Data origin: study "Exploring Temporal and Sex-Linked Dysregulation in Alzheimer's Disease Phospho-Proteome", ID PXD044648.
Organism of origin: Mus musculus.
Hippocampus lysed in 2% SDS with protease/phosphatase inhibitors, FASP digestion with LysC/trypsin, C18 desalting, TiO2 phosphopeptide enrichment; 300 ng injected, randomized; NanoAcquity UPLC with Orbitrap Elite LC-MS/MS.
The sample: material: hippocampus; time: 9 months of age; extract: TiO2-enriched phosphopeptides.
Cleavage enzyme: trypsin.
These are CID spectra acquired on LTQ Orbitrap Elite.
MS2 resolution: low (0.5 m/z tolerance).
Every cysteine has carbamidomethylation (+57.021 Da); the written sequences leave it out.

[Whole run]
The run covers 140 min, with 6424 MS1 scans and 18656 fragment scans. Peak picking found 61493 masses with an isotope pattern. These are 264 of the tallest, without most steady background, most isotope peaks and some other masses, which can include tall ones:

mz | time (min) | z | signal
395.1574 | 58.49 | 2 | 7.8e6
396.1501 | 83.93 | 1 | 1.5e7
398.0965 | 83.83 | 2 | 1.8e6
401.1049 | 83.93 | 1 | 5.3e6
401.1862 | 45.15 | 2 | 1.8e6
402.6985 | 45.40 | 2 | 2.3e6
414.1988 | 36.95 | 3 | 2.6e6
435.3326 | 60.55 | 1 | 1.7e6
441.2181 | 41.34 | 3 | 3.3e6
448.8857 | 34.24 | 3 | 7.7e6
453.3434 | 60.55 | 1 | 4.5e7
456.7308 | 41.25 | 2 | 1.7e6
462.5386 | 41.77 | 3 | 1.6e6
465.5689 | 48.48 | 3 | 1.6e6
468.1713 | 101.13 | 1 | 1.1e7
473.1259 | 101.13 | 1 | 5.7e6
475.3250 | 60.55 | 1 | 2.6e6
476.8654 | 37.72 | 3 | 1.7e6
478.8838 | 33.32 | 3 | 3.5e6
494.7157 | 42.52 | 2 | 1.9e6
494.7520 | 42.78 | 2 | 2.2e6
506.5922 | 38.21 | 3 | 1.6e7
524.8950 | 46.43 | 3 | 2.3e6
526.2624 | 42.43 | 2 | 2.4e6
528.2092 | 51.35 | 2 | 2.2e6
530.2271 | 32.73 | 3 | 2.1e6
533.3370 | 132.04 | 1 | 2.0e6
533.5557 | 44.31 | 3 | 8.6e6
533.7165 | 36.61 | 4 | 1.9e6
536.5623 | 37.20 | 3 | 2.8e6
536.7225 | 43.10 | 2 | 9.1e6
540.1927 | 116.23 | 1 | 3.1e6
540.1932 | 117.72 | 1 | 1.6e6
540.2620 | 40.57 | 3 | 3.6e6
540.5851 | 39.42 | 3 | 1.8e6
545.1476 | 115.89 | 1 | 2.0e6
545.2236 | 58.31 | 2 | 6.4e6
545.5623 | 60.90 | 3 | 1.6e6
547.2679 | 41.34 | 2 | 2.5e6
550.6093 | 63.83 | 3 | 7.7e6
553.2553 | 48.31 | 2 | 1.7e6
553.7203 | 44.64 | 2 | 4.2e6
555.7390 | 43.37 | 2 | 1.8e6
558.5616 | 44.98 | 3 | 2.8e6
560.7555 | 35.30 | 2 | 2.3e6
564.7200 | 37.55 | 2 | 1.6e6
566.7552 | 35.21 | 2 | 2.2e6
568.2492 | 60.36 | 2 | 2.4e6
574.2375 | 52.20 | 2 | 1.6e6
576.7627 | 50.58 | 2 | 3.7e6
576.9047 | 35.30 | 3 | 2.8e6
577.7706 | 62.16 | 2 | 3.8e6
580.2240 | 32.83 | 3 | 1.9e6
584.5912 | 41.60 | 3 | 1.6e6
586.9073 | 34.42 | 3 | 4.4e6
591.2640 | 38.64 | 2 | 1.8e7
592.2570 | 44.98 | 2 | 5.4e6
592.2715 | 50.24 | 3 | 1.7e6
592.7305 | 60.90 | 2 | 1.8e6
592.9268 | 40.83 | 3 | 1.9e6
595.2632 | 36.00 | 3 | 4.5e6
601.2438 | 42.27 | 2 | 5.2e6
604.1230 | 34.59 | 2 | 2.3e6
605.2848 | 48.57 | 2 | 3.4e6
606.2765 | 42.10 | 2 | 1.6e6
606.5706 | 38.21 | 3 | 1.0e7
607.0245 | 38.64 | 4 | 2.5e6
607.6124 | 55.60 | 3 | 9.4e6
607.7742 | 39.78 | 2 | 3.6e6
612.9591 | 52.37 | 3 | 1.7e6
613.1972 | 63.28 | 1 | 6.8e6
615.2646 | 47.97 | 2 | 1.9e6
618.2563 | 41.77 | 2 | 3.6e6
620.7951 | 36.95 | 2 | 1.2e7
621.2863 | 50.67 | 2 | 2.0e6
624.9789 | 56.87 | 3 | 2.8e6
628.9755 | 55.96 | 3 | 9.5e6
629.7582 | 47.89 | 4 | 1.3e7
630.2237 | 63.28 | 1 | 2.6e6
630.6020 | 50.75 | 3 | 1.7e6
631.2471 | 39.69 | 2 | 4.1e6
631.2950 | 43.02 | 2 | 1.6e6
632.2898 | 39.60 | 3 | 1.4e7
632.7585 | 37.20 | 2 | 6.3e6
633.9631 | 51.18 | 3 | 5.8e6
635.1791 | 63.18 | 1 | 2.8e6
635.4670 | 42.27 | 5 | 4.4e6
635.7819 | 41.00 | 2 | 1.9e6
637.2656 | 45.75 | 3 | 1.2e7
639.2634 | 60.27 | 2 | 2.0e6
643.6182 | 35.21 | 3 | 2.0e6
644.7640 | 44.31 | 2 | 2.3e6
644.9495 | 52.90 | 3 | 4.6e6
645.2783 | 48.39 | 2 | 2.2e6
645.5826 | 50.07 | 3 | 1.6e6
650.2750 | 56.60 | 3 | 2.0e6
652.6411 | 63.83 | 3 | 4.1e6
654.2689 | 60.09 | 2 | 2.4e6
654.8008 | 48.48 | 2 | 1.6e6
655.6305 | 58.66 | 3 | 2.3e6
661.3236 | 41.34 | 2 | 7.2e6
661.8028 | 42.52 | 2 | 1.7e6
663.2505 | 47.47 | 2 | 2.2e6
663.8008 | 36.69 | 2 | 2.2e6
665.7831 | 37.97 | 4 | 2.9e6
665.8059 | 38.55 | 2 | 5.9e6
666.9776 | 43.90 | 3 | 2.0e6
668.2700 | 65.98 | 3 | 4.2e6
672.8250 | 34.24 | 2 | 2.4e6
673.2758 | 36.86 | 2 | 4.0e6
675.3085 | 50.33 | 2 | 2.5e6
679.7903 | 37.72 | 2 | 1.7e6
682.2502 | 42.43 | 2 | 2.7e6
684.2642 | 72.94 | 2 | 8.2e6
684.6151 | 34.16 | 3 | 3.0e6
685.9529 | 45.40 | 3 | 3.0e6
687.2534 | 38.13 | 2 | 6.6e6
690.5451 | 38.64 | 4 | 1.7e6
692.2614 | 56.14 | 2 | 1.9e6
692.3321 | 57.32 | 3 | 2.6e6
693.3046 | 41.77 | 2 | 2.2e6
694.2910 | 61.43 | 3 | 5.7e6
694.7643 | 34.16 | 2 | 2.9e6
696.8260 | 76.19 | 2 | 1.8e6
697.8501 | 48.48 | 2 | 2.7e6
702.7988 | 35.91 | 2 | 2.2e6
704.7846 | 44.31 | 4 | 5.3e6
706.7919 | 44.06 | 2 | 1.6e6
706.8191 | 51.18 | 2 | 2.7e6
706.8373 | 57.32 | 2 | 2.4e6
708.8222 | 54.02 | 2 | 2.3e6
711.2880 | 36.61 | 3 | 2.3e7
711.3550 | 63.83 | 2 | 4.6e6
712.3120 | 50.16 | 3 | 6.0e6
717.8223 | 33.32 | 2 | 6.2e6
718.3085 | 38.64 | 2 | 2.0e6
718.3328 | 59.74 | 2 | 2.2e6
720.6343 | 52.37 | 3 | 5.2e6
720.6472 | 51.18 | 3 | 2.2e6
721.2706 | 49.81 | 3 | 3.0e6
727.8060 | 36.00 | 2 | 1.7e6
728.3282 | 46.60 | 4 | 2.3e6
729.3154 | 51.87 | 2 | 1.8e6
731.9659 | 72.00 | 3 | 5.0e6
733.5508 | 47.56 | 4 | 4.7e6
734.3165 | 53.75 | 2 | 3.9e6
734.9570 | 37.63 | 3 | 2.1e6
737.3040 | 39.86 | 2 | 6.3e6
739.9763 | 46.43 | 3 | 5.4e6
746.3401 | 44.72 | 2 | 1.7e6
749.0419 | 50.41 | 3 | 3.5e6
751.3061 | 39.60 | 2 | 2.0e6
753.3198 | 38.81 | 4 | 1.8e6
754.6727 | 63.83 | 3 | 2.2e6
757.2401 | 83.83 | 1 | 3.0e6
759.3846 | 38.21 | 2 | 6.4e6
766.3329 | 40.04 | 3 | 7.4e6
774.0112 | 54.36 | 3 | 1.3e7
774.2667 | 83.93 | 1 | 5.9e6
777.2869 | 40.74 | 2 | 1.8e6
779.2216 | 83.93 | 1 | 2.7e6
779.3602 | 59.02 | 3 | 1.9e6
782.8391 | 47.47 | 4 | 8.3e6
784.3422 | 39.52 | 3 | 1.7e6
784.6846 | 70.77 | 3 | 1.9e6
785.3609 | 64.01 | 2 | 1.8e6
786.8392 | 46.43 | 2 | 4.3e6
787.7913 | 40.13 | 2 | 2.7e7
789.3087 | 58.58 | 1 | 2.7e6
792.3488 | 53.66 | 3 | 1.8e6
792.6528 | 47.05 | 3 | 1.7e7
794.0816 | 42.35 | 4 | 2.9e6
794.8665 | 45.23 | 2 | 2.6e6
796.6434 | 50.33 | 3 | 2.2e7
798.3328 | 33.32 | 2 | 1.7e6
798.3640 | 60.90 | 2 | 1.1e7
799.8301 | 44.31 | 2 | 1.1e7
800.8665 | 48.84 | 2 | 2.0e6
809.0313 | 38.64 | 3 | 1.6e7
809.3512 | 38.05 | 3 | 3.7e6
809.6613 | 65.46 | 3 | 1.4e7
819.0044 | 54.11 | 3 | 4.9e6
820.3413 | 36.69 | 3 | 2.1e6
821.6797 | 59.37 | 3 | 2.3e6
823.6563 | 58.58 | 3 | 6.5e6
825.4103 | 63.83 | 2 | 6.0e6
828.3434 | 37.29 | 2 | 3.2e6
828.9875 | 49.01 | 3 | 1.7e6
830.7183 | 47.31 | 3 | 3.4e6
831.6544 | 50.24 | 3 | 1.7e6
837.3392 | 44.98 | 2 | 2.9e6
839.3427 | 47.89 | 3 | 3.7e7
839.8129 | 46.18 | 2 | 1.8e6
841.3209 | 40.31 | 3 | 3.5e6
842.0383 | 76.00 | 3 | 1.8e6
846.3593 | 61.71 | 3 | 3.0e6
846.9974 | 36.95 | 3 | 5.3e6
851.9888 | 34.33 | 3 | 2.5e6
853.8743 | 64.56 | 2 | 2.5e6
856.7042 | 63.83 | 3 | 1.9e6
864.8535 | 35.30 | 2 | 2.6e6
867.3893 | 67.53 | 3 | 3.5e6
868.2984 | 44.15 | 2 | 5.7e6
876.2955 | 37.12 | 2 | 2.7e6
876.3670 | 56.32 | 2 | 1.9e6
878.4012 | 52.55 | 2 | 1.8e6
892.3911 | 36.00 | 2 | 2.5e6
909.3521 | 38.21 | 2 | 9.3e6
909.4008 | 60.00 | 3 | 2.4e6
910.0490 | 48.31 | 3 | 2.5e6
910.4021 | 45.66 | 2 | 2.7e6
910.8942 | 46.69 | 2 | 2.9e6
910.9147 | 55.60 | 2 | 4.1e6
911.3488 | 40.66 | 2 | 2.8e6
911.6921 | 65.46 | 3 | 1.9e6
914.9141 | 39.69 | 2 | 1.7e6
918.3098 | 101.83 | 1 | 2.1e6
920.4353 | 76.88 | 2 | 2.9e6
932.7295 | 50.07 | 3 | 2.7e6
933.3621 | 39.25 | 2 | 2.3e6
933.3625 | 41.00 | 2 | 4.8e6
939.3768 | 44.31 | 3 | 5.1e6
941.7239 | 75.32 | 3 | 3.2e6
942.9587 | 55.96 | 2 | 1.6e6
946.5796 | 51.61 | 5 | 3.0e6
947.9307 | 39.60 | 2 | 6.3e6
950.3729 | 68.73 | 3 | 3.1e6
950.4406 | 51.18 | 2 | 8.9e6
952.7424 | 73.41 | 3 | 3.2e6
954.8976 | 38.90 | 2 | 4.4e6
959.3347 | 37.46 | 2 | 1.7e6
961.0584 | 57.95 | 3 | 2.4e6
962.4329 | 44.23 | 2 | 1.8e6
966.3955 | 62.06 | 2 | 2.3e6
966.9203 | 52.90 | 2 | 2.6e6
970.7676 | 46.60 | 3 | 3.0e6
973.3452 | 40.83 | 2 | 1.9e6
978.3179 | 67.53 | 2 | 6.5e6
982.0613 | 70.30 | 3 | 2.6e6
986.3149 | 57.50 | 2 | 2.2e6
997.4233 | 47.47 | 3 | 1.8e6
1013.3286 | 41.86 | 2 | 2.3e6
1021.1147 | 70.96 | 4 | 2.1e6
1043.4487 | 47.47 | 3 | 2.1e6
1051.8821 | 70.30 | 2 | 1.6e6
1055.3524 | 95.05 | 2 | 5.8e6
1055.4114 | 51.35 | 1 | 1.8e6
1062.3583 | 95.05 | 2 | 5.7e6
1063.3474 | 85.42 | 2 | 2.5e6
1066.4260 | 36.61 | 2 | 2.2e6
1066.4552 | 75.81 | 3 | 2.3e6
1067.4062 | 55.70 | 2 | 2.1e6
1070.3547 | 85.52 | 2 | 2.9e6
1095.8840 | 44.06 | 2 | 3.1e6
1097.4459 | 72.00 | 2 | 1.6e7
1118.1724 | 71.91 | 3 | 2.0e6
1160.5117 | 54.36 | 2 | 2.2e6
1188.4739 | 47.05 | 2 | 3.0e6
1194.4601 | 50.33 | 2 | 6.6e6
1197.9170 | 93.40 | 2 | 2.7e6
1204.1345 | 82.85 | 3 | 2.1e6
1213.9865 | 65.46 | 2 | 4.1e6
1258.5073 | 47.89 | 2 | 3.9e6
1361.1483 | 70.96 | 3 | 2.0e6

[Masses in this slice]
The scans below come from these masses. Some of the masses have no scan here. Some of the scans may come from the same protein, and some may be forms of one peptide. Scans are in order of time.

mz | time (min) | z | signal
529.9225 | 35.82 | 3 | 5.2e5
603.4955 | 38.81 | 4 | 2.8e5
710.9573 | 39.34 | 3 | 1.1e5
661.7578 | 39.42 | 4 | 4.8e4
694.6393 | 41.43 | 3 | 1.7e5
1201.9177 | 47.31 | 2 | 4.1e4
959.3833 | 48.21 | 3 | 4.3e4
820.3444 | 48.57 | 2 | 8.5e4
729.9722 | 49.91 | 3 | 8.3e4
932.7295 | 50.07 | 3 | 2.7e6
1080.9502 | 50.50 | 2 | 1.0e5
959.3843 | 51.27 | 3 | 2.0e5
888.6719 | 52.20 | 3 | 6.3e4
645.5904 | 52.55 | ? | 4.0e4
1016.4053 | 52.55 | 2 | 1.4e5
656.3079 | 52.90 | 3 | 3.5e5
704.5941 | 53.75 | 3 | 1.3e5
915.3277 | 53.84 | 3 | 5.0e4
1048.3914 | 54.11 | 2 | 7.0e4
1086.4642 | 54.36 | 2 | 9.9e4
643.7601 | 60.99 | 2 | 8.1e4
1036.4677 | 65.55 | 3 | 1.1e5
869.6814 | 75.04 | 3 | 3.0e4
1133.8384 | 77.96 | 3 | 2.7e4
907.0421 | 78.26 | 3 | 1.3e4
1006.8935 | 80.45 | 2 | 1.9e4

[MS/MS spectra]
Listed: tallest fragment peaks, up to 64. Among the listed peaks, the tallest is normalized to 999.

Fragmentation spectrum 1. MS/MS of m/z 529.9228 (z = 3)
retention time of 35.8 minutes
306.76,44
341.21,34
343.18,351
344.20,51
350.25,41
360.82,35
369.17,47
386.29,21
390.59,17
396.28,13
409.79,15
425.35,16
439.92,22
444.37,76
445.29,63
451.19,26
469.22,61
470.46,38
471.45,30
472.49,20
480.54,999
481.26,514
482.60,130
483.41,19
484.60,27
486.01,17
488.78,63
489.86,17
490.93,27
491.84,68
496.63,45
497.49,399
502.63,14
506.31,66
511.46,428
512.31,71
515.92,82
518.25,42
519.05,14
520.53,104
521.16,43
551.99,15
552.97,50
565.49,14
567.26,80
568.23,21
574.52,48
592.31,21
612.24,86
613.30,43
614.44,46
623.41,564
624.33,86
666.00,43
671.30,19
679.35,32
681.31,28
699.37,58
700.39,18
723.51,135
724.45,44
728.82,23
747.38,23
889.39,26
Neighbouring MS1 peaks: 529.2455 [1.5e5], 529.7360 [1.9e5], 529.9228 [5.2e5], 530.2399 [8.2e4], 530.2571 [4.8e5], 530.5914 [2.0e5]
Top hit: AEGKQWCGNVPWR
Posterior probability: 55%
Labelled peaks: {"343.18": "y2-H2O", "515.92": "b9²⁺", "666.00": "y10²⁺", "386.29": "b4"}

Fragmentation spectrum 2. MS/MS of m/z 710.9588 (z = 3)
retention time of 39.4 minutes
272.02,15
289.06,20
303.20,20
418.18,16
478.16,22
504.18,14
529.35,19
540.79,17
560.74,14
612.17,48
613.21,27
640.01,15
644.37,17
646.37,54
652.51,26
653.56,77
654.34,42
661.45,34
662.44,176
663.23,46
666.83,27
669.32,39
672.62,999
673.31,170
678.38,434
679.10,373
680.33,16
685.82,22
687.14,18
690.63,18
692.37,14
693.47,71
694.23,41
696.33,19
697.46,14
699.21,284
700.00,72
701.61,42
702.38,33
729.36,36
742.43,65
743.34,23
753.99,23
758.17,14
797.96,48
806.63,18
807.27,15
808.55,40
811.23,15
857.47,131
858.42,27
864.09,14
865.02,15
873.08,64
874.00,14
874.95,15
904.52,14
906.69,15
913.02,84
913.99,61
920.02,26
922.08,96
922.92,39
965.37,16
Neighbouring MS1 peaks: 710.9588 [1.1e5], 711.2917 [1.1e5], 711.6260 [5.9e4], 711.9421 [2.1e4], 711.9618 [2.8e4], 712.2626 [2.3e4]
Top hit: CQETESNEEQSIS[Phospho]PEKR
Posterior probability: 75%
Close rivals: CQETESNEEQS[Phospho]ISPEKR (15%); CQETES[Phospho]NEEQSISPEKR (5%)
Labelled peaks (top candidate): {"678.38": "p-H3PO4³⁺", "699.21": "y11²⁺", "857.47": "y14²⁺", "922.08": "y15²⁺", "913.02": "y15-H2O²⁺", "693.47": "y12-H3PO4²⁺", "742.43": "y12²⁺", "873.08": "y15-H3PO4²⁺", "808.55": "y14-H3PO4²⁺", "303.20": "y2"}

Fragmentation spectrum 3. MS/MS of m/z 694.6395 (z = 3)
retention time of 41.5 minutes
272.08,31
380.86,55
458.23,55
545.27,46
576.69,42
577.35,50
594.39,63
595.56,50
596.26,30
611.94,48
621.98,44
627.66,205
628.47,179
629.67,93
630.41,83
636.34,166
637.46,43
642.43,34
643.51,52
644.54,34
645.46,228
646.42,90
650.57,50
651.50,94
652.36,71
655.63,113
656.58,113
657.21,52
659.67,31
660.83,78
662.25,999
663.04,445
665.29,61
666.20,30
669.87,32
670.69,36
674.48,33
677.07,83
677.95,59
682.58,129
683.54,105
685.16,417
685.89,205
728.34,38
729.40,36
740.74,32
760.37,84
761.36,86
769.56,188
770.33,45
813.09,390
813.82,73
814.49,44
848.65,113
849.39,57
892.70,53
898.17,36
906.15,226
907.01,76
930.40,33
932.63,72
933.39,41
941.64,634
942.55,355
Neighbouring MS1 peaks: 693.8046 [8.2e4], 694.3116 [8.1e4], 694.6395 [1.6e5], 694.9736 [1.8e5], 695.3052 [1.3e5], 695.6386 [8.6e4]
Top hit: AEADASGNLTKES[Phospho]PDTNGPK
Posterior probability: 95%
Labelled peaks: {"662.25": "p-H3PO4³⁺", "941.64": "y18²⁺", "813.09": "y15²⁺", "906.15": "y17²⁺", "627.66": "y11²⁺", "769.56": "y14²⁺", "848.65": "y16²⁺", "760.37": "y14-H2O²⁺", "594.39": "b12²⁺", "458.23": "b5", "545.27": "b6", "728.34": "y7", "930.40": "b10", "272.08": "b3"}

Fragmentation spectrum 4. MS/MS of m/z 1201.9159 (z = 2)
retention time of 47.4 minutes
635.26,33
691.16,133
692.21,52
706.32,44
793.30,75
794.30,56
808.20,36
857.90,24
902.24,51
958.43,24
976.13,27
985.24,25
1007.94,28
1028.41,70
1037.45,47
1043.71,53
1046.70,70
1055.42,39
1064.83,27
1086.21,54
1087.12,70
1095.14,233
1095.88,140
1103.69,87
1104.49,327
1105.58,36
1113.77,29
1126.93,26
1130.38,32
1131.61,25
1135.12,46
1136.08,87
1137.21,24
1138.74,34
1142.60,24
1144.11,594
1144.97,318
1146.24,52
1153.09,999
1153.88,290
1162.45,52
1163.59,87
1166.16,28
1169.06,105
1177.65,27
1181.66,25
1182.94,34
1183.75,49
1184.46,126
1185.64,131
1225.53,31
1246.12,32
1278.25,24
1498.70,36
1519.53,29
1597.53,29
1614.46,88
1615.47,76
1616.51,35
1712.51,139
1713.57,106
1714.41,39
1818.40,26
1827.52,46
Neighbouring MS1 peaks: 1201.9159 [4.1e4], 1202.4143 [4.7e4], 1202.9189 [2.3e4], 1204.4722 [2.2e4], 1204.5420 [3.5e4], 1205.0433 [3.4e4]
Top hit: ACSAGEDPNGS[Phospho]DSS[Phospho]DSAFQNAR
Posterior probability: 40%
Close rivals: ACSAGEDPNGS[Phospho]DS[Phospho]SDSAFQNAR (35%); ACSAGEDPNGS[Phospho]DSSDS[Phospho]AFQNAR (10%); ACSAGEDPNGSDS[Phospho]S[Phospho]DSAFQNAR (5%)
Labelled peaks (top candidate): {"1153.09": "p-H3PO4²⁺", "1712.51": "y15", "691.16": "b7", "1713.57": "y15 M+1", "1614.46": "y15-H3PO4", "793.30": "y7", "1028.41": "b11-H3PO4", "692.21": "b7 M+1", "1162.45": "y10", "902.24": "b9", "1037.45": "y20-H3PO4²⁺", "1827.52": "y16", "706.32": "y6", "635.26": "y5", "1597.53": "y14-H2O"}

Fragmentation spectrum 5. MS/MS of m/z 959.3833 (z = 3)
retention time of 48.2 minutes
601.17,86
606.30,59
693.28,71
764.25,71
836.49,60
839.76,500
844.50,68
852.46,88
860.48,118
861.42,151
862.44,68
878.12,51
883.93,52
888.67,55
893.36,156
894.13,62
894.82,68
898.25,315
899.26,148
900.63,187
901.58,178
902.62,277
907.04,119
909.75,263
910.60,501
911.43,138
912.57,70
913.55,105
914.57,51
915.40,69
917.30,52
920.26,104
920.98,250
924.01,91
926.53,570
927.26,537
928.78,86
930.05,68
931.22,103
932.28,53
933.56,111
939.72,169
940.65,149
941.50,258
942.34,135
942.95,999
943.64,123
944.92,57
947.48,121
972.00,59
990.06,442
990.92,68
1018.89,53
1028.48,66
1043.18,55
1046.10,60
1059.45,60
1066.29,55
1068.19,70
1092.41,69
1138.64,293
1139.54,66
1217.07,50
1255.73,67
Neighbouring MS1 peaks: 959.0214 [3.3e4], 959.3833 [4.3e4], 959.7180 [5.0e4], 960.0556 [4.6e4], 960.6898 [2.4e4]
Top hit: EAAEAEPAEPSS[Phospho]PAAEAEGAS[Phospho]ASSTSSPK
Posterior probability: 50%
Close rivals: EAAEAEPAEPS[Phospho]SPAAEAEGAS[Phospho]ASSTSSPK (15%); EAAEAEPAEPSS[Phospho]PAAEAEGASASSTSS[Phospho]PK (10%)
Labelled peaks (top candidate): {"926.53": "p-H3PO4³⁺", "990.06": "y20²⁺", "898.25": "b9 or y18²⁺", "1138.64": "y23²⁺", "909.75": "b18²⁺", "941.50": "y19²⁺", "900.63": "b18-H2O²⁺", "860.48": "b18-H3PO4²⁺", "931.22": "y9", "601.17": "b6", "693.28": "y7", "764.25": "y8", "1092.41": "b22²⁺", "1059.45": "y11", "606.30": "y6", "932.28": "y9 M+1"}

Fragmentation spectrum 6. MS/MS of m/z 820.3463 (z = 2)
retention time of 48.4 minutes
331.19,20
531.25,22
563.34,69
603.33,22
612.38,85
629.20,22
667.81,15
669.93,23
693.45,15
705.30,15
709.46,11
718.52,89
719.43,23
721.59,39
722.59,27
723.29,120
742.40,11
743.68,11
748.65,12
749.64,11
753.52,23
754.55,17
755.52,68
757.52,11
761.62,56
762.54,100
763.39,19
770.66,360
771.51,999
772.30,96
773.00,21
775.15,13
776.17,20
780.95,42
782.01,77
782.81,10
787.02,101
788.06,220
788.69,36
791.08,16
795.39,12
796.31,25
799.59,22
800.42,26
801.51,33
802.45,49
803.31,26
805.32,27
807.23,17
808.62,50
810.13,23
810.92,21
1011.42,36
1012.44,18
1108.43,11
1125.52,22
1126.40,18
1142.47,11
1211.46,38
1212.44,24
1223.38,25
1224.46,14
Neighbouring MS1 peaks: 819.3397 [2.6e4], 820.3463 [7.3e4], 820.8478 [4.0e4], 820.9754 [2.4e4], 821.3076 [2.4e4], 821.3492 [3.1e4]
Top hit: GVMEPPERDMS[Phospho]PSK
Posterior probability: 95%
Close rivals: GVMEPPERDMSPS[Phospho]K (5%)
Labelled peaks (top candidate): {"771.51": "p-H3PO4²⁺", "723.29": "b7-NH3", "612.38": "y10²⁺", "802.45": "y7-H3PO4", "1211.46": "b11-H3PO4", "803.31": "y7-H3PO4 M+1", "1223.38": "y10", "1212.44": "b11-H3PO4 M+1", "629.20": "y5", "531.25": "y5-H3PO4", "331.19": "y3", "1224.46": "y10 M+1"}

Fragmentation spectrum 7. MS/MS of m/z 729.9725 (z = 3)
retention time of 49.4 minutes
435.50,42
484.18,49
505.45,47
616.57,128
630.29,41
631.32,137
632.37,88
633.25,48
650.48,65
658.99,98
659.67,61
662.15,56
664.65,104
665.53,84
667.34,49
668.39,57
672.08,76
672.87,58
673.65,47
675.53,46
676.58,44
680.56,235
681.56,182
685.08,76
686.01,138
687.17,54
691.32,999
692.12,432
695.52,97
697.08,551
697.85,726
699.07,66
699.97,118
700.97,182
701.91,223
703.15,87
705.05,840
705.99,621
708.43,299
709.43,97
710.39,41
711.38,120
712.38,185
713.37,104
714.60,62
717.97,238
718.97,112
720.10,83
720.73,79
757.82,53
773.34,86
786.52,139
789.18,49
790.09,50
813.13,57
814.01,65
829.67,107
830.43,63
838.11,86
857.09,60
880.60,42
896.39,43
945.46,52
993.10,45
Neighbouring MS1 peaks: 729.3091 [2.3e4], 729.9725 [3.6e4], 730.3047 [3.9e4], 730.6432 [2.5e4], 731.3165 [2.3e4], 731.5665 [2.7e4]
Top hit: M[Oxidation]GPSSSPIPSPS[Phospho]PS[Phospho]PTDSKR
Posterior probability: 40%
Close rivals: M[Oxidation]GPSSSPIPS[Phospho]PSPS[Phospho]PTDSKR (20%); M[Oxidation]GPSSSPIPS[Phospho]PS[Phospho]PSPTDSKR (10%); M[Oxidation]GPSSSPIPSPS[Phospho]PSPTDS[Phospho]KR (5%)
Labelled peaks (top candidate): {"697.08": "p-H3PO4³⁺", "708.43": "y12²⁺", "616.57": "y10²⁺", "773.34": "b8", "857.09": "y15²⁺"}

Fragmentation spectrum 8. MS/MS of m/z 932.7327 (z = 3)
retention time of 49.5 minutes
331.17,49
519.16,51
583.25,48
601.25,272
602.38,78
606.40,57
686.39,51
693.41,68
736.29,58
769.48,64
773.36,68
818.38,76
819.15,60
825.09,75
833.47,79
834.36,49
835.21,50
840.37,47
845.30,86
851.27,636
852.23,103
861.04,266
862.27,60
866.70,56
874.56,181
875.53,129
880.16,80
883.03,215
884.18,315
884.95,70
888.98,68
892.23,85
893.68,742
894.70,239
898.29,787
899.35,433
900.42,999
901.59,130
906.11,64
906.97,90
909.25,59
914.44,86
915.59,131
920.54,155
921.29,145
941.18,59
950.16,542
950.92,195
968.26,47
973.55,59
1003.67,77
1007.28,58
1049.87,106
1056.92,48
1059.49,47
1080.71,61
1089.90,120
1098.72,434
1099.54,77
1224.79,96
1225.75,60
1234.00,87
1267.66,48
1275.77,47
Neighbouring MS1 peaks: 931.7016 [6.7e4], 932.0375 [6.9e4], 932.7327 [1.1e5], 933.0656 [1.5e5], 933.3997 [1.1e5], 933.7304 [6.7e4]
Top hit: EAAEAEPAEPSS[Phospho]PAAEAEGASASSTSSPK
Posterior probability: 70%
Close rivals: EAAEAEPAEPS[Phospho]SPAAEAEGASASSTSSPK (20%)
Labelled peaks (top candidate): {"900.42": "p-H3PO4³⁺", "898.29": "b9", "851.27": "y9", "950.16": "y20²⁺", "1098.72": "y23²⁺", "899.35": "b9 M+1", "601.25": "b6", "1049.87": "y22²⁺", "852.23": "y9 M+1", "845.30": "b17²⁺", "892.23": "y19-H2O²⁺", "602.38": "b6 M+1", "888.98": "b19-H3PO4²⁺", "693.41": "y7", "973.55": "b20²⁺", "909.25": "b18²⁺", "606.40": "y6", "519.16": "y5", "331.17": "y3", "583.25": "b6-H2O"}

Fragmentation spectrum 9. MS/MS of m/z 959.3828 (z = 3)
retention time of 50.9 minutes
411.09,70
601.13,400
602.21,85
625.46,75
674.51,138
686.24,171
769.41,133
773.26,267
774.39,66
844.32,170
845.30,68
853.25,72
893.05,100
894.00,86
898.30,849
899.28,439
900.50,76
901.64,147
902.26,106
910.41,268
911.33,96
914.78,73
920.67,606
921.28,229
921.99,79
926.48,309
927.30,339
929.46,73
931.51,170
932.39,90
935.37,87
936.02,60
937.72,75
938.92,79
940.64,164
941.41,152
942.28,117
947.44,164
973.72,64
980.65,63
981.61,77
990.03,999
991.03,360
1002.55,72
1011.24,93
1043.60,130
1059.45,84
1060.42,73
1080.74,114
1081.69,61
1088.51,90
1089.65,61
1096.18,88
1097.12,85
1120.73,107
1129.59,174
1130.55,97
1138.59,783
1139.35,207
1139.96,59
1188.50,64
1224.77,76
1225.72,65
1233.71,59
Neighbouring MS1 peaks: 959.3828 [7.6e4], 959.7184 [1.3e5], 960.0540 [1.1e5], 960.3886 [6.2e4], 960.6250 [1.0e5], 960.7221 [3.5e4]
Top hit: EAAEAEPAEPSS[Phospho]PAAEAEGASASSTSS[Phospho]PK
Posterior probability: 50%
Close rivals: EAAEAEPAEPS[Phospho]SPAAEAEGASASSTSS[Phospho]PK (20%); EAAEAEPAEPSS[Phospho]PAAEAEGASASSTS[Phospho]SPK (5%)
Labelled peaks (top candidate): {"990.03": "y20²⁺", "898.30": "b9", "1138.59": "y23²⁺", "899.28": "b9 M+1", "601.13": "b6", "926.48": "p-H3PO4³⁺", "773.26": "y7", "1129.59": "y23-H2O²⁺", "686.24": "y6", "844.32": "y8", "769.41": "b8", "1043.60": "b22-H2O²⁺", "1096.18": "b23²⁺", "602.21": "b6 M+1", "1059.45": "y11", "411.09": "y3", "845.30": "y8 M+1", "774.39": "y7 M+1", "1188.50": "y12", "1233.71": "b26²⁺"}

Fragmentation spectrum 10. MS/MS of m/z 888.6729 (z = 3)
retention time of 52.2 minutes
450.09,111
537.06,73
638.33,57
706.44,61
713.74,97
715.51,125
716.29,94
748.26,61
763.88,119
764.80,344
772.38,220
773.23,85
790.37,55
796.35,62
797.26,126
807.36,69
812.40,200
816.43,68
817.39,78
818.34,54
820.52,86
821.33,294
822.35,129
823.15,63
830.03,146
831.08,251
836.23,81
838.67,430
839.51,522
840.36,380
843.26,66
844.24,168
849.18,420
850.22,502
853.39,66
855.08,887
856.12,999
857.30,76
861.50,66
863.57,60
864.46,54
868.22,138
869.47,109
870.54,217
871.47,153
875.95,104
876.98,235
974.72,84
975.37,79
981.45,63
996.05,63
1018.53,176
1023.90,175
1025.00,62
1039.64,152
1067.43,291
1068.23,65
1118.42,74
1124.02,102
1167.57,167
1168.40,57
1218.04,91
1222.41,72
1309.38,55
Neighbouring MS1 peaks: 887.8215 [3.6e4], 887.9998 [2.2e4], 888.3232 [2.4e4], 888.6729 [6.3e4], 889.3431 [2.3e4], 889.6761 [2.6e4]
Top hit: ASATSLSGS[Phospho]DS[Phospho]ETEGKQPCSDDFK
Posterior probability: 20%
Close rivals: ASATSLSGS[Phospho]DSETEGKQPCS[Phospho]DDFK (20%); ASATSLSGSDS[Phospho]ETEGKQPCS[Phospho]DDFK (20%); ASATSLSGSDSET[Phospho]EGKQPCS[Phospho]DDFK (5%)
Labelled peaks (top candidate): {"856.12": "p-H3PO4³⁺", "850.22": "b17-H3PO4²⁺", "1067.43": "y18²⁺", "812.40": "y21³⁺", "1018.53": "b19-H2O²⁺ or y18-H3PO4²⁺", "1023.90": "y17²⁺", "1167.57": "y20²⁺", "868.22": "y7", "1124.02": "y19²⁺", "1218.04": "y21²⁺", "836.23": "y22³⁺", "1118.42": "y20-H3PO4²⁺"}

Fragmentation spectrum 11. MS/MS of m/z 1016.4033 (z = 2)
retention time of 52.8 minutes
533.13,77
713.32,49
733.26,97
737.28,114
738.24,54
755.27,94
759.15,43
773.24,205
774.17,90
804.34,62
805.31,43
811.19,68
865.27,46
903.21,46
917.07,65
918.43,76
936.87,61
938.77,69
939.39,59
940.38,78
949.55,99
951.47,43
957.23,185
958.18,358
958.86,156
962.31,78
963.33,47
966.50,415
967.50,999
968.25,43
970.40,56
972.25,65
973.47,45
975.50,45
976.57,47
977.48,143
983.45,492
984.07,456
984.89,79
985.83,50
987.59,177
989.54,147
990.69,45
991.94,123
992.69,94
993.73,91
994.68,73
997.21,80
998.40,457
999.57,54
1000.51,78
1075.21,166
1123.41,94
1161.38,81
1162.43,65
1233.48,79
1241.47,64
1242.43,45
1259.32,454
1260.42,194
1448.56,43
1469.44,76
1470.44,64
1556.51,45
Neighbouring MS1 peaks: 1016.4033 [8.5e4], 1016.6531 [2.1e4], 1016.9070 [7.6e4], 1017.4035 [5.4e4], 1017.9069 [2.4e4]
Top hit: M[Oxidation]GPSSSPIPSPS[Phospho]PS[Phospho]PTDSK
Posterior probability: 55%
Close rivals: M[Oxidation]GPSSSPIPSPS[Phospho]PSPTDS[Phospho]K (20%); M[Oxidation]GPSSSPIPSPS[Phospho]PSPT[Phospho]DSK (5%)
Labelled peaks (top candidate): {"967.50": "p-H3PO4²⁺", "1259.32": "y11", "773.24": "b8", "1260.42": "y11 M+1", "957.23": "b10", "1075.21": "y9", "977.48": "y9-H3PO4", "1123.41": "b12-H3PO4", "755.27": "b8-H2O", "774.17": "b8 M+1", "1161.38": "y11-H3PO4", "1469.44": "y13", "811.19": "y7", "1470.44": "y13 M+1", "1241.47": "y11-H2O", "939.39": "b10-H2O", "713.32": "y7-H3PO4", "865.27": "y17-H3PO4²⁺", "1556.51": "y14"}

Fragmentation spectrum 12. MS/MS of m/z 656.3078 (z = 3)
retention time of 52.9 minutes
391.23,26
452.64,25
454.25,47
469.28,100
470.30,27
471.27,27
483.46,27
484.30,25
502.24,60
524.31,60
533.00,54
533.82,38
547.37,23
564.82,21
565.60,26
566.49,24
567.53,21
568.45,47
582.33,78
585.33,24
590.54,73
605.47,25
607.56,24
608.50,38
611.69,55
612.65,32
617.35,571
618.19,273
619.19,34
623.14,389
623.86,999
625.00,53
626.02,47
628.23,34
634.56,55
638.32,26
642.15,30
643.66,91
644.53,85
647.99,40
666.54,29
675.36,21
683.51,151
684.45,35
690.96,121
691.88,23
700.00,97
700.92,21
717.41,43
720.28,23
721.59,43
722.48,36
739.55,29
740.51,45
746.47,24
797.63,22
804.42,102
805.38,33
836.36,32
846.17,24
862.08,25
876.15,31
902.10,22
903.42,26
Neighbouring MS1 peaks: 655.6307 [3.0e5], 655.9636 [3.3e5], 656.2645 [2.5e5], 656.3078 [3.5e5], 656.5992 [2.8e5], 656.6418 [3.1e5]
Top hit: SEDRPSS[Phospho]PQVSVAAVETK
Posterior probability: 70%
Close rivals: SEDRPS[Phospho]SPQVSVAAVETK (20%); S[Phospho]EDRPSSPQVSVAAVETK (10%)
Labelled peaks (top candidate): {"623.86": "p-H3PO4³⁺", "804.42": "y8", "717.41": "y7", "805.38": "y8 M+1", "903.42": "y9", "862.08": "b17-H3PO4²⁺", "585.33": "b5", "547.37": "y5"}

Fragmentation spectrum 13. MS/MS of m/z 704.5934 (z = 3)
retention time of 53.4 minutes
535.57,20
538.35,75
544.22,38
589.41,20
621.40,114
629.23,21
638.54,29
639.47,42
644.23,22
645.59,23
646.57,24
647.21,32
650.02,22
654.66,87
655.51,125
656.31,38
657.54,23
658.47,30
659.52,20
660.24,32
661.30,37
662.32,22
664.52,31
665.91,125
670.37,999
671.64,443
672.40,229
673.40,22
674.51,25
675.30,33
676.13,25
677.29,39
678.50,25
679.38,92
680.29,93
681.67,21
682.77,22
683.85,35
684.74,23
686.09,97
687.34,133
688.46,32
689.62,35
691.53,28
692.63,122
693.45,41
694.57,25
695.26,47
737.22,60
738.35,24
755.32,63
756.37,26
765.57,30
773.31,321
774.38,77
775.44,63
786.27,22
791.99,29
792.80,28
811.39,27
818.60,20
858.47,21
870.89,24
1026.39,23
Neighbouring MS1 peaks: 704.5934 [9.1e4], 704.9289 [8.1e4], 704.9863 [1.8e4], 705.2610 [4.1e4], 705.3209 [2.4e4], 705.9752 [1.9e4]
Top hit: M[Oxidation]GPSSSPIPS[Phospho]PS[Phospho]PS[Phospho]PTDSK
Posterior probability: 35%
Close rivals: M[Oxidation]GPSSSPIPS[Phospho]PS[Phospho]PSPTDS[Phospho]K (20%); M[Oxidation]GPSSSPIPS[Phospho]PSPS[Phospho]PTDS[Phospho]K (5%); M[Oxidation]GPSSSPIPS[Phospho]PS[Phospho]PSPT[Phospho]DSK (5%)
Labelled peaks (top candidate): {"670.37": "y11²⁺", "671.64": "p-H3PO4³⁺", "773.31": "b8", "621.40": "y11-H3PO4²⁺ or y10²⁺", "774.38": "b8 M+1", "660.24": "b7", "811.39": "y7"}

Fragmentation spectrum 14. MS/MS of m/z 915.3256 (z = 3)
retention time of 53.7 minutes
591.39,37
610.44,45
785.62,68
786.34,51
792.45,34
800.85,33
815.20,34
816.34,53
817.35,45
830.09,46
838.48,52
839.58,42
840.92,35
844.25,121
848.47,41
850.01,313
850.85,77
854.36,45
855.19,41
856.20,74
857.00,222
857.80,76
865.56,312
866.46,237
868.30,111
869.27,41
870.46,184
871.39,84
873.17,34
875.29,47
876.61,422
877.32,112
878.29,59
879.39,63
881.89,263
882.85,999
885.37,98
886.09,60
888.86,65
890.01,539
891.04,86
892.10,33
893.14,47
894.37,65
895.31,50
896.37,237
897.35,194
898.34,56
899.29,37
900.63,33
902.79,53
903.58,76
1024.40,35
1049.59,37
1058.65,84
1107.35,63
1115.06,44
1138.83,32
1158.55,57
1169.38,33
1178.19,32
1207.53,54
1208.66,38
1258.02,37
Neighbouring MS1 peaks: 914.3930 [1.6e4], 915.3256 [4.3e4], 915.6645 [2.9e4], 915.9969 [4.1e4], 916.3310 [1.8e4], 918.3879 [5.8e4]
Top hit: ASATSLS[Phospho]GSDSET[Phospho]EGKQPCS[Phospho]DDFK
Posterior probability: 20%
Close rivals: ASATSLS[Phospho]GSDS[Phospho]ET[Phospho]EGKQPCSDDFK (10%); ASATSLS[Phospho]GSDS[Phospho]ETEGKQPCS[Phospho]DDFK (10%); ASATSLS[Phospho]GS[Phospho]DS[Phospho]ETEGKQPCSDDFK (10%)
Labelled peaks (top candidate): {"882.85": "p-H3PO4³⁺", "890.01": "b17-H2O²⁺", "850.01": "b17-H3PO4²⁺", "885.37": "y14-H2O²⁺", "1058.65": "y18-H3PO4²⁺", "894.37": "y14²⁺", "1207.53": "y20²⁺", "1258.02": "y21²⁺"}

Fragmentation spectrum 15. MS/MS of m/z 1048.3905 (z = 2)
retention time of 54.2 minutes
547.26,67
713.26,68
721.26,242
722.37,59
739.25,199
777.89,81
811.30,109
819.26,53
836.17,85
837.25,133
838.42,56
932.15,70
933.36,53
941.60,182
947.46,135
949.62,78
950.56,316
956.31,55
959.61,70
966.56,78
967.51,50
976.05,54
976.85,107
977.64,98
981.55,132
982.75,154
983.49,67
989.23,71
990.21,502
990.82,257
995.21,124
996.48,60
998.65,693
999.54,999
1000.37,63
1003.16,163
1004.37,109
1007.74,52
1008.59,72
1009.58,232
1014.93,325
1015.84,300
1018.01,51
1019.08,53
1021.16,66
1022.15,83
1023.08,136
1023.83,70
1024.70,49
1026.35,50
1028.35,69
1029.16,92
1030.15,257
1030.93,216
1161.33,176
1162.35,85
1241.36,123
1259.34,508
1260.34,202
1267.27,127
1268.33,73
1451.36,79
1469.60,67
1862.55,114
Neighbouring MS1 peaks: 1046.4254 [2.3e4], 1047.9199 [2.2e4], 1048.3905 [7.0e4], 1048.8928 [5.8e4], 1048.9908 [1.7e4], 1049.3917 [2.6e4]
Top hit: MGPS[Phospho]SSPIPSPS[Phospho]PS[Phospho]PTDSK
Posterior probability: 15%
Close rivals: MGPS[Phospho]SSPIPS[Phospho]PSPS[Phospho]PTDSK (15%); MGPSS[Phospho]SPIPSPS[Phospho]PS[Phospho]PTDSK (15%); MGPSS[Phospho]SPIPS[Phospho]PSPS[Phospho]PTDSK (15%)
Labelled peaks (top candidate): {"999.54": "p-H3PO4²⁺", "1259.34": "y11", "1260.34": "y11 M+1", "739.25": "b8-H3PO4", "1161.33": "y11-H3PO4", "982.75": "y18²⁺", "837.25": "b8", "1267.27": "b12-H2O", "1241.36": "y11-H2O", "1862.55": "b17", "811.30": "y7", "1268.33": "b12-H2O M+1", "713.26": "y7-H3PO4", "1469.60": "y13", "547.26": "y5", "838.42": "b8 M+1", "819.26": "b8-H2O"}

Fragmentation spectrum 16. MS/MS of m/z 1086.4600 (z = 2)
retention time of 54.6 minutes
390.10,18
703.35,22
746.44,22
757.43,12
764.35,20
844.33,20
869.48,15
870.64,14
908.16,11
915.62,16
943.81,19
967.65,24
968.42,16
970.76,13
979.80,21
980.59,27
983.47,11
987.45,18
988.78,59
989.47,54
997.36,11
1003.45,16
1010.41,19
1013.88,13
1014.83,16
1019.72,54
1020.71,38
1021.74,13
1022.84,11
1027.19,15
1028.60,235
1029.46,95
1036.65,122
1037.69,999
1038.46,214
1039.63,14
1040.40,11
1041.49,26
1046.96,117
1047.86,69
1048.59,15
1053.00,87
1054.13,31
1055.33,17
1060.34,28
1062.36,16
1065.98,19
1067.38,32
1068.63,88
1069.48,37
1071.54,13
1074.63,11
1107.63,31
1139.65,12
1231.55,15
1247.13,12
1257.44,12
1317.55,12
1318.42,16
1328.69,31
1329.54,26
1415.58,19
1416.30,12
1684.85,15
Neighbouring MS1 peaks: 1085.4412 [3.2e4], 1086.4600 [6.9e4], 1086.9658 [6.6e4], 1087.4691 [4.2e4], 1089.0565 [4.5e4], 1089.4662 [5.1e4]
Top hit: MGPSSSPIPSPS[Phospho]PS[Phospho]PTDSKR
Posterior probability: 60%
Close rivals: MGPSSSPIPS[Phospho]PSPS[Phospho]PTDSKR (35%)
Labelled peaks (top candidate): {"1037.69": "p-H3PO4²⁺", "1036.65": "y9-H3PO4", "1107.63": "b12-H3PO4", "967.65": "y8", "703.35": "y6", "764.35": "y14-H3PO4²⁺", "869.48": "y8-H3PO4", "1317.55": "y12-H3PO4"}

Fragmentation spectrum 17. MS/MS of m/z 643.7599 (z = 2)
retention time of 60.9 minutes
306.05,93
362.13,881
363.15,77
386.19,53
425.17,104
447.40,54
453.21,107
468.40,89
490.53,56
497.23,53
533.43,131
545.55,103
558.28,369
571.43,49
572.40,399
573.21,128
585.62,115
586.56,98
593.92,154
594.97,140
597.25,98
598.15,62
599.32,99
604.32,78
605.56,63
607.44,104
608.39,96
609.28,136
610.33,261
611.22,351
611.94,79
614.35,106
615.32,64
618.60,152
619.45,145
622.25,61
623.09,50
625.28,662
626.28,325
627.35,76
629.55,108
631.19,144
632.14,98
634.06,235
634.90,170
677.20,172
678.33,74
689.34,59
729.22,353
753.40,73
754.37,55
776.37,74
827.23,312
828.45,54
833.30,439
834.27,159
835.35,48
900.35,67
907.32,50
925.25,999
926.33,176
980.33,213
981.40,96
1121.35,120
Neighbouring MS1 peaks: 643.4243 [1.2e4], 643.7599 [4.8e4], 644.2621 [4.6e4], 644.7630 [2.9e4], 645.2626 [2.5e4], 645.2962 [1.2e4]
Top hit: S[Phospho]PTS[Phospho]PVPVPVM[Oxidation]
Posterior probability: 70%
Close rivals: S[Phospho]PT[Phospho]SPVPVPVM[Oxidation] (10%); SPT[Phospho]S[Phospho]PVPVPVM[Oxidation] (10%)
Labelled peaks (top candidate): {"925.25": "b8", "362.13": "y3", "558.28": "y5", "729.22": "b6", "827.23": "b8-H3PO4", "926.33": "b8 M+1", "631.19": "b6-H3PO4", "1121.35": "b10", "363.15": "y3 M+1", "907.32": "b8-H2O"}

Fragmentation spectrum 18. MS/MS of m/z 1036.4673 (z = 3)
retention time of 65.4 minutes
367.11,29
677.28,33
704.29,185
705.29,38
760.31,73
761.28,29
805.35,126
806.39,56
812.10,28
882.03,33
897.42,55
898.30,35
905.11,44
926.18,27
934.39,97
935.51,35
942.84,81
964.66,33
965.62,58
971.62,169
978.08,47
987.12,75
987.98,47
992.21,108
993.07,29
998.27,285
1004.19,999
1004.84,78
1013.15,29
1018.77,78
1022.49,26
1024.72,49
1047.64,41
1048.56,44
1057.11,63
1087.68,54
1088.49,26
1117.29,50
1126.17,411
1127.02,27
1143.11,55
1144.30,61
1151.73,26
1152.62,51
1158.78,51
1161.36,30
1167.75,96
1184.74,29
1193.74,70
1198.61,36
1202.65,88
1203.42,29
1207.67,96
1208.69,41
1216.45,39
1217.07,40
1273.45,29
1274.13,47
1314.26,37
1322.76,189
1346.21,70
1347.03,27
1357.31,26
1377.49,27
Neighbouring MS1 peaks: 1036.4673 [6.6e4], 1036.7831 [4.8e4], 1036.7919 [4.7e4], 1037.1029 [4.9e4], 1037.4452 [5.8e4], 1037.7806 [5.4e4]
Top hit: DTSLPKGDT[Phospho]PPPETITDTNLETPSDTER
Posterior probability: 50%
Close rivals: DTSLPKGDTPPPET[Phospho]ITDTNLETPSDTER (10%); DTS[Phospho]LPKGDTPPPETITDTNLETPSDTER (10%); DTSLPKGDTPPPETIT[Phospho]DTNLETPSDTER (10%)
Labelled peaks (top candidate): {"1004.19": "p-H3PO4³⁺", "998.27": "y27³⁺", "704.29": "y6", "805.35": "y7", "992.21": "y27-H2O³⁺", "934.39": "y8", "1202.65": "b22²⁺", "1346.21": "y24²⁺", "1057.11": "y19²⁺", "806.39": "y7 M+1", "897.42": "b9-H3PO4", "1087.68": "b20²⁺", "705.29": "y6 M+1", "898.30": "b9-H3PO4 M+1", "935.51": "y8 M+1", "1184.74": "y22-H3PO4²⁺", "1377.49": "y12"}

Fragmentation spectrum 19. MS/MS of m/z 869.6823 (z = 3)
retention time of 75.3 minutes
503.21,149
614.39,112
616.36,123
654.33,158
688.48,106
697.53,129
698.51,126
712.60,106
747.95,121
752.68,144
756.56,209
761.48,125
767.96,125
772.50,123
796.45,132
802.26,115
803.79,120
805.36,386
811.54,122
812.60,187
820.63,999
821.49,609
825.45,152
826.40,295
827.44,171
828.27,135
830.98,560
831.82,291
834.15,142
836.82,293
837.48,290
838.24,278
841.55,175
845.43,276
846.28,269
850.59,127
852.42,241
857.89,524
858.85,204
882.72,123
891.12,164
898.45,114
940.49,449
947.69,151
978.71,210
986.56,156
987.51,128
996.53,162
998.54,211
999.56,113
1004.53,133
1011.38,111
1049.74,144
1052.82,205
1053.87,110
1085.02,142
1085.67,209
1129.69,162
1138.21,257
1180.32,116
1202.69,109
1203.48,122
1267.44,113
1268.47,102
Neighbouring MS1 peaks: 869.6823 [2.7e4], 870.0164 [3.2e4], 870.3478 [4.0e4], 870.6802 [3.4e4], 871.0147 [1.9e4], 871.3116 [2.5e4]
Top hit: HGS[Phospho]GADS[Phospho]DYENTQSGDPLLGLEGK
Posterior probability: 30%
Close rivals: HGS[Phospho]GADSDY[Phospho]ENTQSGDPLLGLEGK (20%); HGSGADS[Phospho]DY[Phospho]ENTQSGDPLLGLEGK (20%); HGSGADS[Phospho]DYENT[Phospho]QSGDPLLGLEGK (10%)
Labelled peaks (top candidate): {"805.36": "b14²⁺", "826.40": "y8", "1138.21": "b21²⁺", "998.54": "y10", "1085.67": "y11", "1052.82": "b19²⁺", "827.44": "y8 M+1", "891.12": "b17-H3PO4²⁺ or b16²⁺", "996.53": "b18²⁺", "503.21": "y5", "616.36": "y6", "999.56": "y10 M+1", "1202.69": "b22²⁺"}

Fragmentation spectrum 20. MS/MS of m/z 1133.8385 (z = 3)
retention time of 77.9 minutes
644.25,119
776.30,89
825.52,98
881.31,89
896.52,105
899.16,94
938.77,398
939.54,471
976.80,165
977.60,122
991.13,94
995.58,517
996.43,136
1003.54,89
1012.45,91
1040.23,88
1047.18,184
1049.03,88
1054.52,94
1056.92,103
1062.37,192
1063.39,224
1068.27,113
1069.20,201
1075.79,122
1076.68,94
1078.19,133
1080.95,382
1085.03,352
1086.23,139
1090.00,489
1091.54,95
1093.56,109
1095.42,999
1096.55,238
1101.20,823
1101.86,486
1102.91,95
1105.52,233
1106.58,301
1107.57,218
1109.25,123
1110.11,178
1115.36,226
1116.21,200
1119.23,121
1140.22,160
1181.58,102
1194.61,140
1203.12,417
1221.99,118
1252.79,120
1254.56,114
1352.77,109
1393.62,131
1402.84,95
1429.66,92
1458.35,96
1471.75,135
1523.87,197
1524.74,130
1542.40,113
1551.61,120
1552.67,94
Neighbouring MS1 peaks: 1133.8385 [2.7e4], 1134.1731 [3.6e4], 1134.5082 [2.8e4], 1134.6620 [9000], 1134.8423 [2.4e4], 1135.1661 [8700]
Top hit: ELLEEGPQVQPSSEPEVS[Phospho]STQEDLFDQSSK
Posterior probability: 35%
Close rivals: ELLEEGPQVQPSSEPEVSS[Phospho]TQEDLFDQSSK (20%); ELLEEGPQVQPSSEPEVSST[Phospho]QEDLFDQSSK (15%); ELLEEGPQVQPSSEPEVSSTQEDLFDQS[Phospho]SK (5%)
Labelled peaks (top candidate): {"1101.20": "p-H3PO4³⁺", "995.58": "b9", "1090.00": "y20-H3PO4²⁺ or y19²⁺", "939.54": "y8", "1203.12": "y21²⁺", "938.77": "y16²⁺", "1106.58": "b10-NH3", "1107.57": "b10-NH3 M+1", "1523.87": "b14", "1047.18": "y18²⁺", "996.43": "b9 M+1", "1393.62": "y25²⁺", "1524.74": "b14 M+1", "1551.61": "y13", "1252.79": "y22²⁺", "896.52": "b8", "1458.35": "y26²⁺", "1552.67": "y13 M+1"}

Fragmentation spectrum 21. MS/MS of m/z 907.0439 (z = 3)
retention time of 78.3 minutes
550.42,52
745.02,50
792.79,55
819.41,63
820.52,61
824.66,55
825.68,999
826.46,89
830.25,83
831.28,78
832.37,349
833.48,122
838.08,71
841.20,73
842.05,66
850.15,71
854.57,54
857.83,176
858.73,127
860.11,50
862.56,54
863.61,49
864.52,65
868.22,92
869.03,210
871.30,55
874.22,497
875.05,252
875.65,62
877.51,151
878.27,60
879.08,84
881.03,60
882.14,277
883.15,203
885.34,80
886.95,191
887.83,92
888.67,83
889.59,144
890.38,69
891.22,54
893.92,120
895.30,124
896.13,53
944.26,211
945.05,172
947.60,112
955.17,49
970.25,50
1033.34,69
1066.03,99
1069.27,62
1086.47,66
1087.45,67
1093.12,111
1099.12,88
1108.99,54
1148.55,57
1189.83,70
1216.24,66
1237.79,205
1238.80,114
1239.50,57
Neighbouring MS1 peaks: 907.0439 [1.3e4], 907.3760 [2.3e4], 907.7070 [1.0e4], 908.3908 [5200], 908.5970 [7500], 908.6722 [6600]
Top hit: AQDS[Phospho]VGRSDNEMCELDPGQFIDR
Posterior probability: 65%
Close rivals: AQDSVGRS[Phospho]DNEMCELDPGQFIDR (20%)
Labelled peaks (top candidate): {"874.22": "p-H3PO4³⁺", "832.37": "y7", "944.26": "b16²⁺ or b17-H3PO4²⁺", "886.95": "b15²⁺", "895.30": "b16-H3PO4²⁺", "833.48": "y7 M+1", "947.60": "y8", "830.25": "b14²⁺", "838.08": "b15-H3PO4²⁺", "1239.50": "b11", "862.56": "y14²⁺", "550.42": "y4"}

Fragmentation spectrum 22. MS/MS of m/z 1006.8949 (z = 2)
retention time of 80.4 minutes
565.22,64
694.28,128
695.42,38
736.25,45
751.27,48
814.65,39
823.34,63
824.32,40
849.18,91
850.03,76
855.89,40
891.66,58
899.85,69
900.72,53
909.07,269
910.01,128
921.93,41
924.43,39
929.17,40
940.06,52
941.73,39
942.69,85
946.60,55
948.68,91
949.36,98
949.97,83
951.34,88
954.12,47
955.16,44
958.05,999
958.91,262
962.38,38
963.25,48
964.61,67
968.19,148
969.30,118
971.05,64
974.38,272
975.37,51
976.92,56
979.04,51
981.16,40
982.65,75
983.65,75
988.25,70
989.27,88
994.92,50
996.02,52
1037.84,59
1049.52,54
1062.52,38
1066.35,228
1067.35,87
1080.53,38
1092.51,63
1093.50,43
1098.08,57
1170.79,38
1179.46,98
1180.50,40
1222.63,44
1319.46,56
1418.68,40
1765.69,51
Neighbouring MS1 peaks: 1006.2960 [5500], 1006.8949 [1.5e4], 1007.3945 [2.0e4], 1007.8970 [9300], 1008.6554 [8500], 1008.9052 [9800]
Top hit: SEALS[Phospho]S[Phospho]VLDQEEAMDTK
Posterior probability: 70%
Close rivals: S[Phospho]EALSS[Phospho]VLDQEEAMDTK (20%); S[Phospho]EALS[Phospho]SVLDQEEAMDTK (10%)
Labelled peaks (top candidate): {"958.05": "p-H3PO4²⁺", "1066.35": "y9", "694.28": "y6", "1179.46": "y10", "849.18": "b8-H3PO4", "951.34": "y8", "1067.35": "y9 M+1", "565.22": "y5", "823.34": "y7", "1092.51": "b10-H3PO4", "1319.46": "b11", "1765.69": "b15", "736.25": "b7-H3PO4", "1093.50": "b10-H3PO4 M+1", "929.17": "b8-H2O", "824.32": "y7 M+1", "1180.50": "y10 M+1", "695.42": "y6 M+1", "1062.52": "b9"}

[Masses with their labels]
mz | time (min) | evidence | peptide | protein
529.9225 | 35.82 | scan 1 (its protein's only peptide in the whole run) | AEGKQWCGNVPWR (uncertain) | Ttf2, if the peptide is right (rests on one peptide)
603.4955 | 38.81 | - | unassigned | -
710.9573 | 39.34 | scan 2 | CQETESNEEQSIS[Phospho]PEKR (site uncertain) | Akap12
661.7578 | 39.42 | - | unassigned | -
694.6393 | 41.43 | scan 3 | AEADASGNLTKES[Phospho]PDTNGPK | Akap12
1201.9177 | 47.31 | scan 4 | ACSAGEDPNGS[Phospho]DSS[Phospho]DSAFQNAR (site uncertain) | Prickle2
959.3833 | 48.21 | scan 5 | EAAEAEPAEPSS[Phospho]PAAEAEGAS[Phospho]ASSTSSPK (only a guess) | Marcks, if the peptide is right
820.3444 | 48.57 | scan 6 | GVMEPPERDMS[Phospho]PSK (site uncertain) | Cracdl
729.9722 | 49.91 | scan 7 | M[Oxidation]GPSSSPIPSPS[Phospho]PS[Phospho]PTDSKR (only a guess) | Prkcg, if the peptide is right
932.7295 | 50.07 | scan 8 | EAAEAEPAEPSS[Phospho]PAAEAEGASASSTSSPK (site uncertain) | Marcks
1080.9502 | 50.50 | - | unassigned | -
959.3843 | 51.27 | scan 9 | EAAEAEPAEPSS[Phospho]PAAEAEGASASSTSS[Phospho]PK (uncertain) | Marcks, if the peptide is right
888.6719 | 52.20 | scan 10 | ASATSLSGS[Phospho]DS[Phospho]ETEGKQPCSDDFK (only a guess) | Cmtr1, if the peptide is right
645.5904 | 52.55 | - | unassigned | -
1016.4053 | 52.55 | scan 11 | M[Oxidation]GPSSSPIPSPS[Phospho]PS[Phospho]PTDSK (site uncertain) | Prkcg
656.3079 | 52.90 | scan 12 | SEDRPSS[Phospho]PQVSVAAVETK (site uncertain) | Tp53bp1
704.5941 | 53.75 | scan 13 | M[Oxidation]GPSSSPIPS[Phospho]PS[Phospho]PS[Phospho]PTDSK (only a guess) | Prkcg, if the peptide is right
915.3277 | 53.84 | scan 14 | ASATSLS[Phospho]GSDSET[Phospho]EGKQPCS[Phospho]DDFK (only a guess) | Cmtr1, if the peptide is right
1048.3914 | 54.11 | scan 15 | MGPS[Phospho]SSPIPSPS[Phospho]PS[Phospho]PTDSK (only a guess) | Prkcg, if the peptide is right
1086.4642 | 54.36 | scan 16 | MGPSSSPIPSPS[Phospho]PS[Phospho]PTDSKR (site uncertain) | Prkcg
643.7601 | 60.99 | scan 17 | S[Phospho]PTS[Phospho]PVPVPVM[Oxidation] (site uncertain) | Prkcg
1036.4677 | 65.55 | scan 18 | DTSLPKGDT[Phospho]PPPETITDTNLETPSDTER (site uncertain) | Cracdl
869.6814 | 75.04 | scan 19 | HGS[Phospho]GADS[Phospho]DYENTQSGDPLLGLEGK (only a guess) | Git1, if the peptide is right
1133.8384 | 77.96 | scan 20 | ELLEEGPQVQPSSEPEVS[Phospho]STQEDLFDQSSK (only a guess) | Tp53bp1, if the peptide is right
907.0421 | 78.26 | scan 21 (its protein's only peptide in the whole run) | AQDS[Phospho]VGRSDNEMCELDPGQFIDR (site uncertain) | Prox1 (rests on one peptide)
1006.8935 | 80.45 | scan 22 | SEALS[Phospho]S[Phospho]VLDQEEAMDTK (site uncertain) | Tp53bp1

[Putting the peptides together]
- Scans 2 and 3: 2 peptides of A-kinase anchor protein 12 (Akap12, Q9WTQ5). These scans cover residues 1280-1296 and 1633-1652 of its 1684 residues.
- Scans 6 and 18: 2 peptides of Capping protein inhibiting regulator of actin like (Cracdl, E9Q3M9). These scans cover residues 455-468 and 652-679 of its 1175 residues.
- Scans 11, 16 and 17: 3 peptides of Protein kinase C gamma type (Prkcg, P63318). These scans cover residues 317-336 and 687-697 of its 697 residues. Scans 7, 13 and 15 may belong here too.
- Scans 12 and 22: 2 peptides of TP53-binding protein 1 (Tp53bp1, P70399). These scans cover residues 262-279 and 627-643 of its 1969 residues. Scan 20 may belong here too.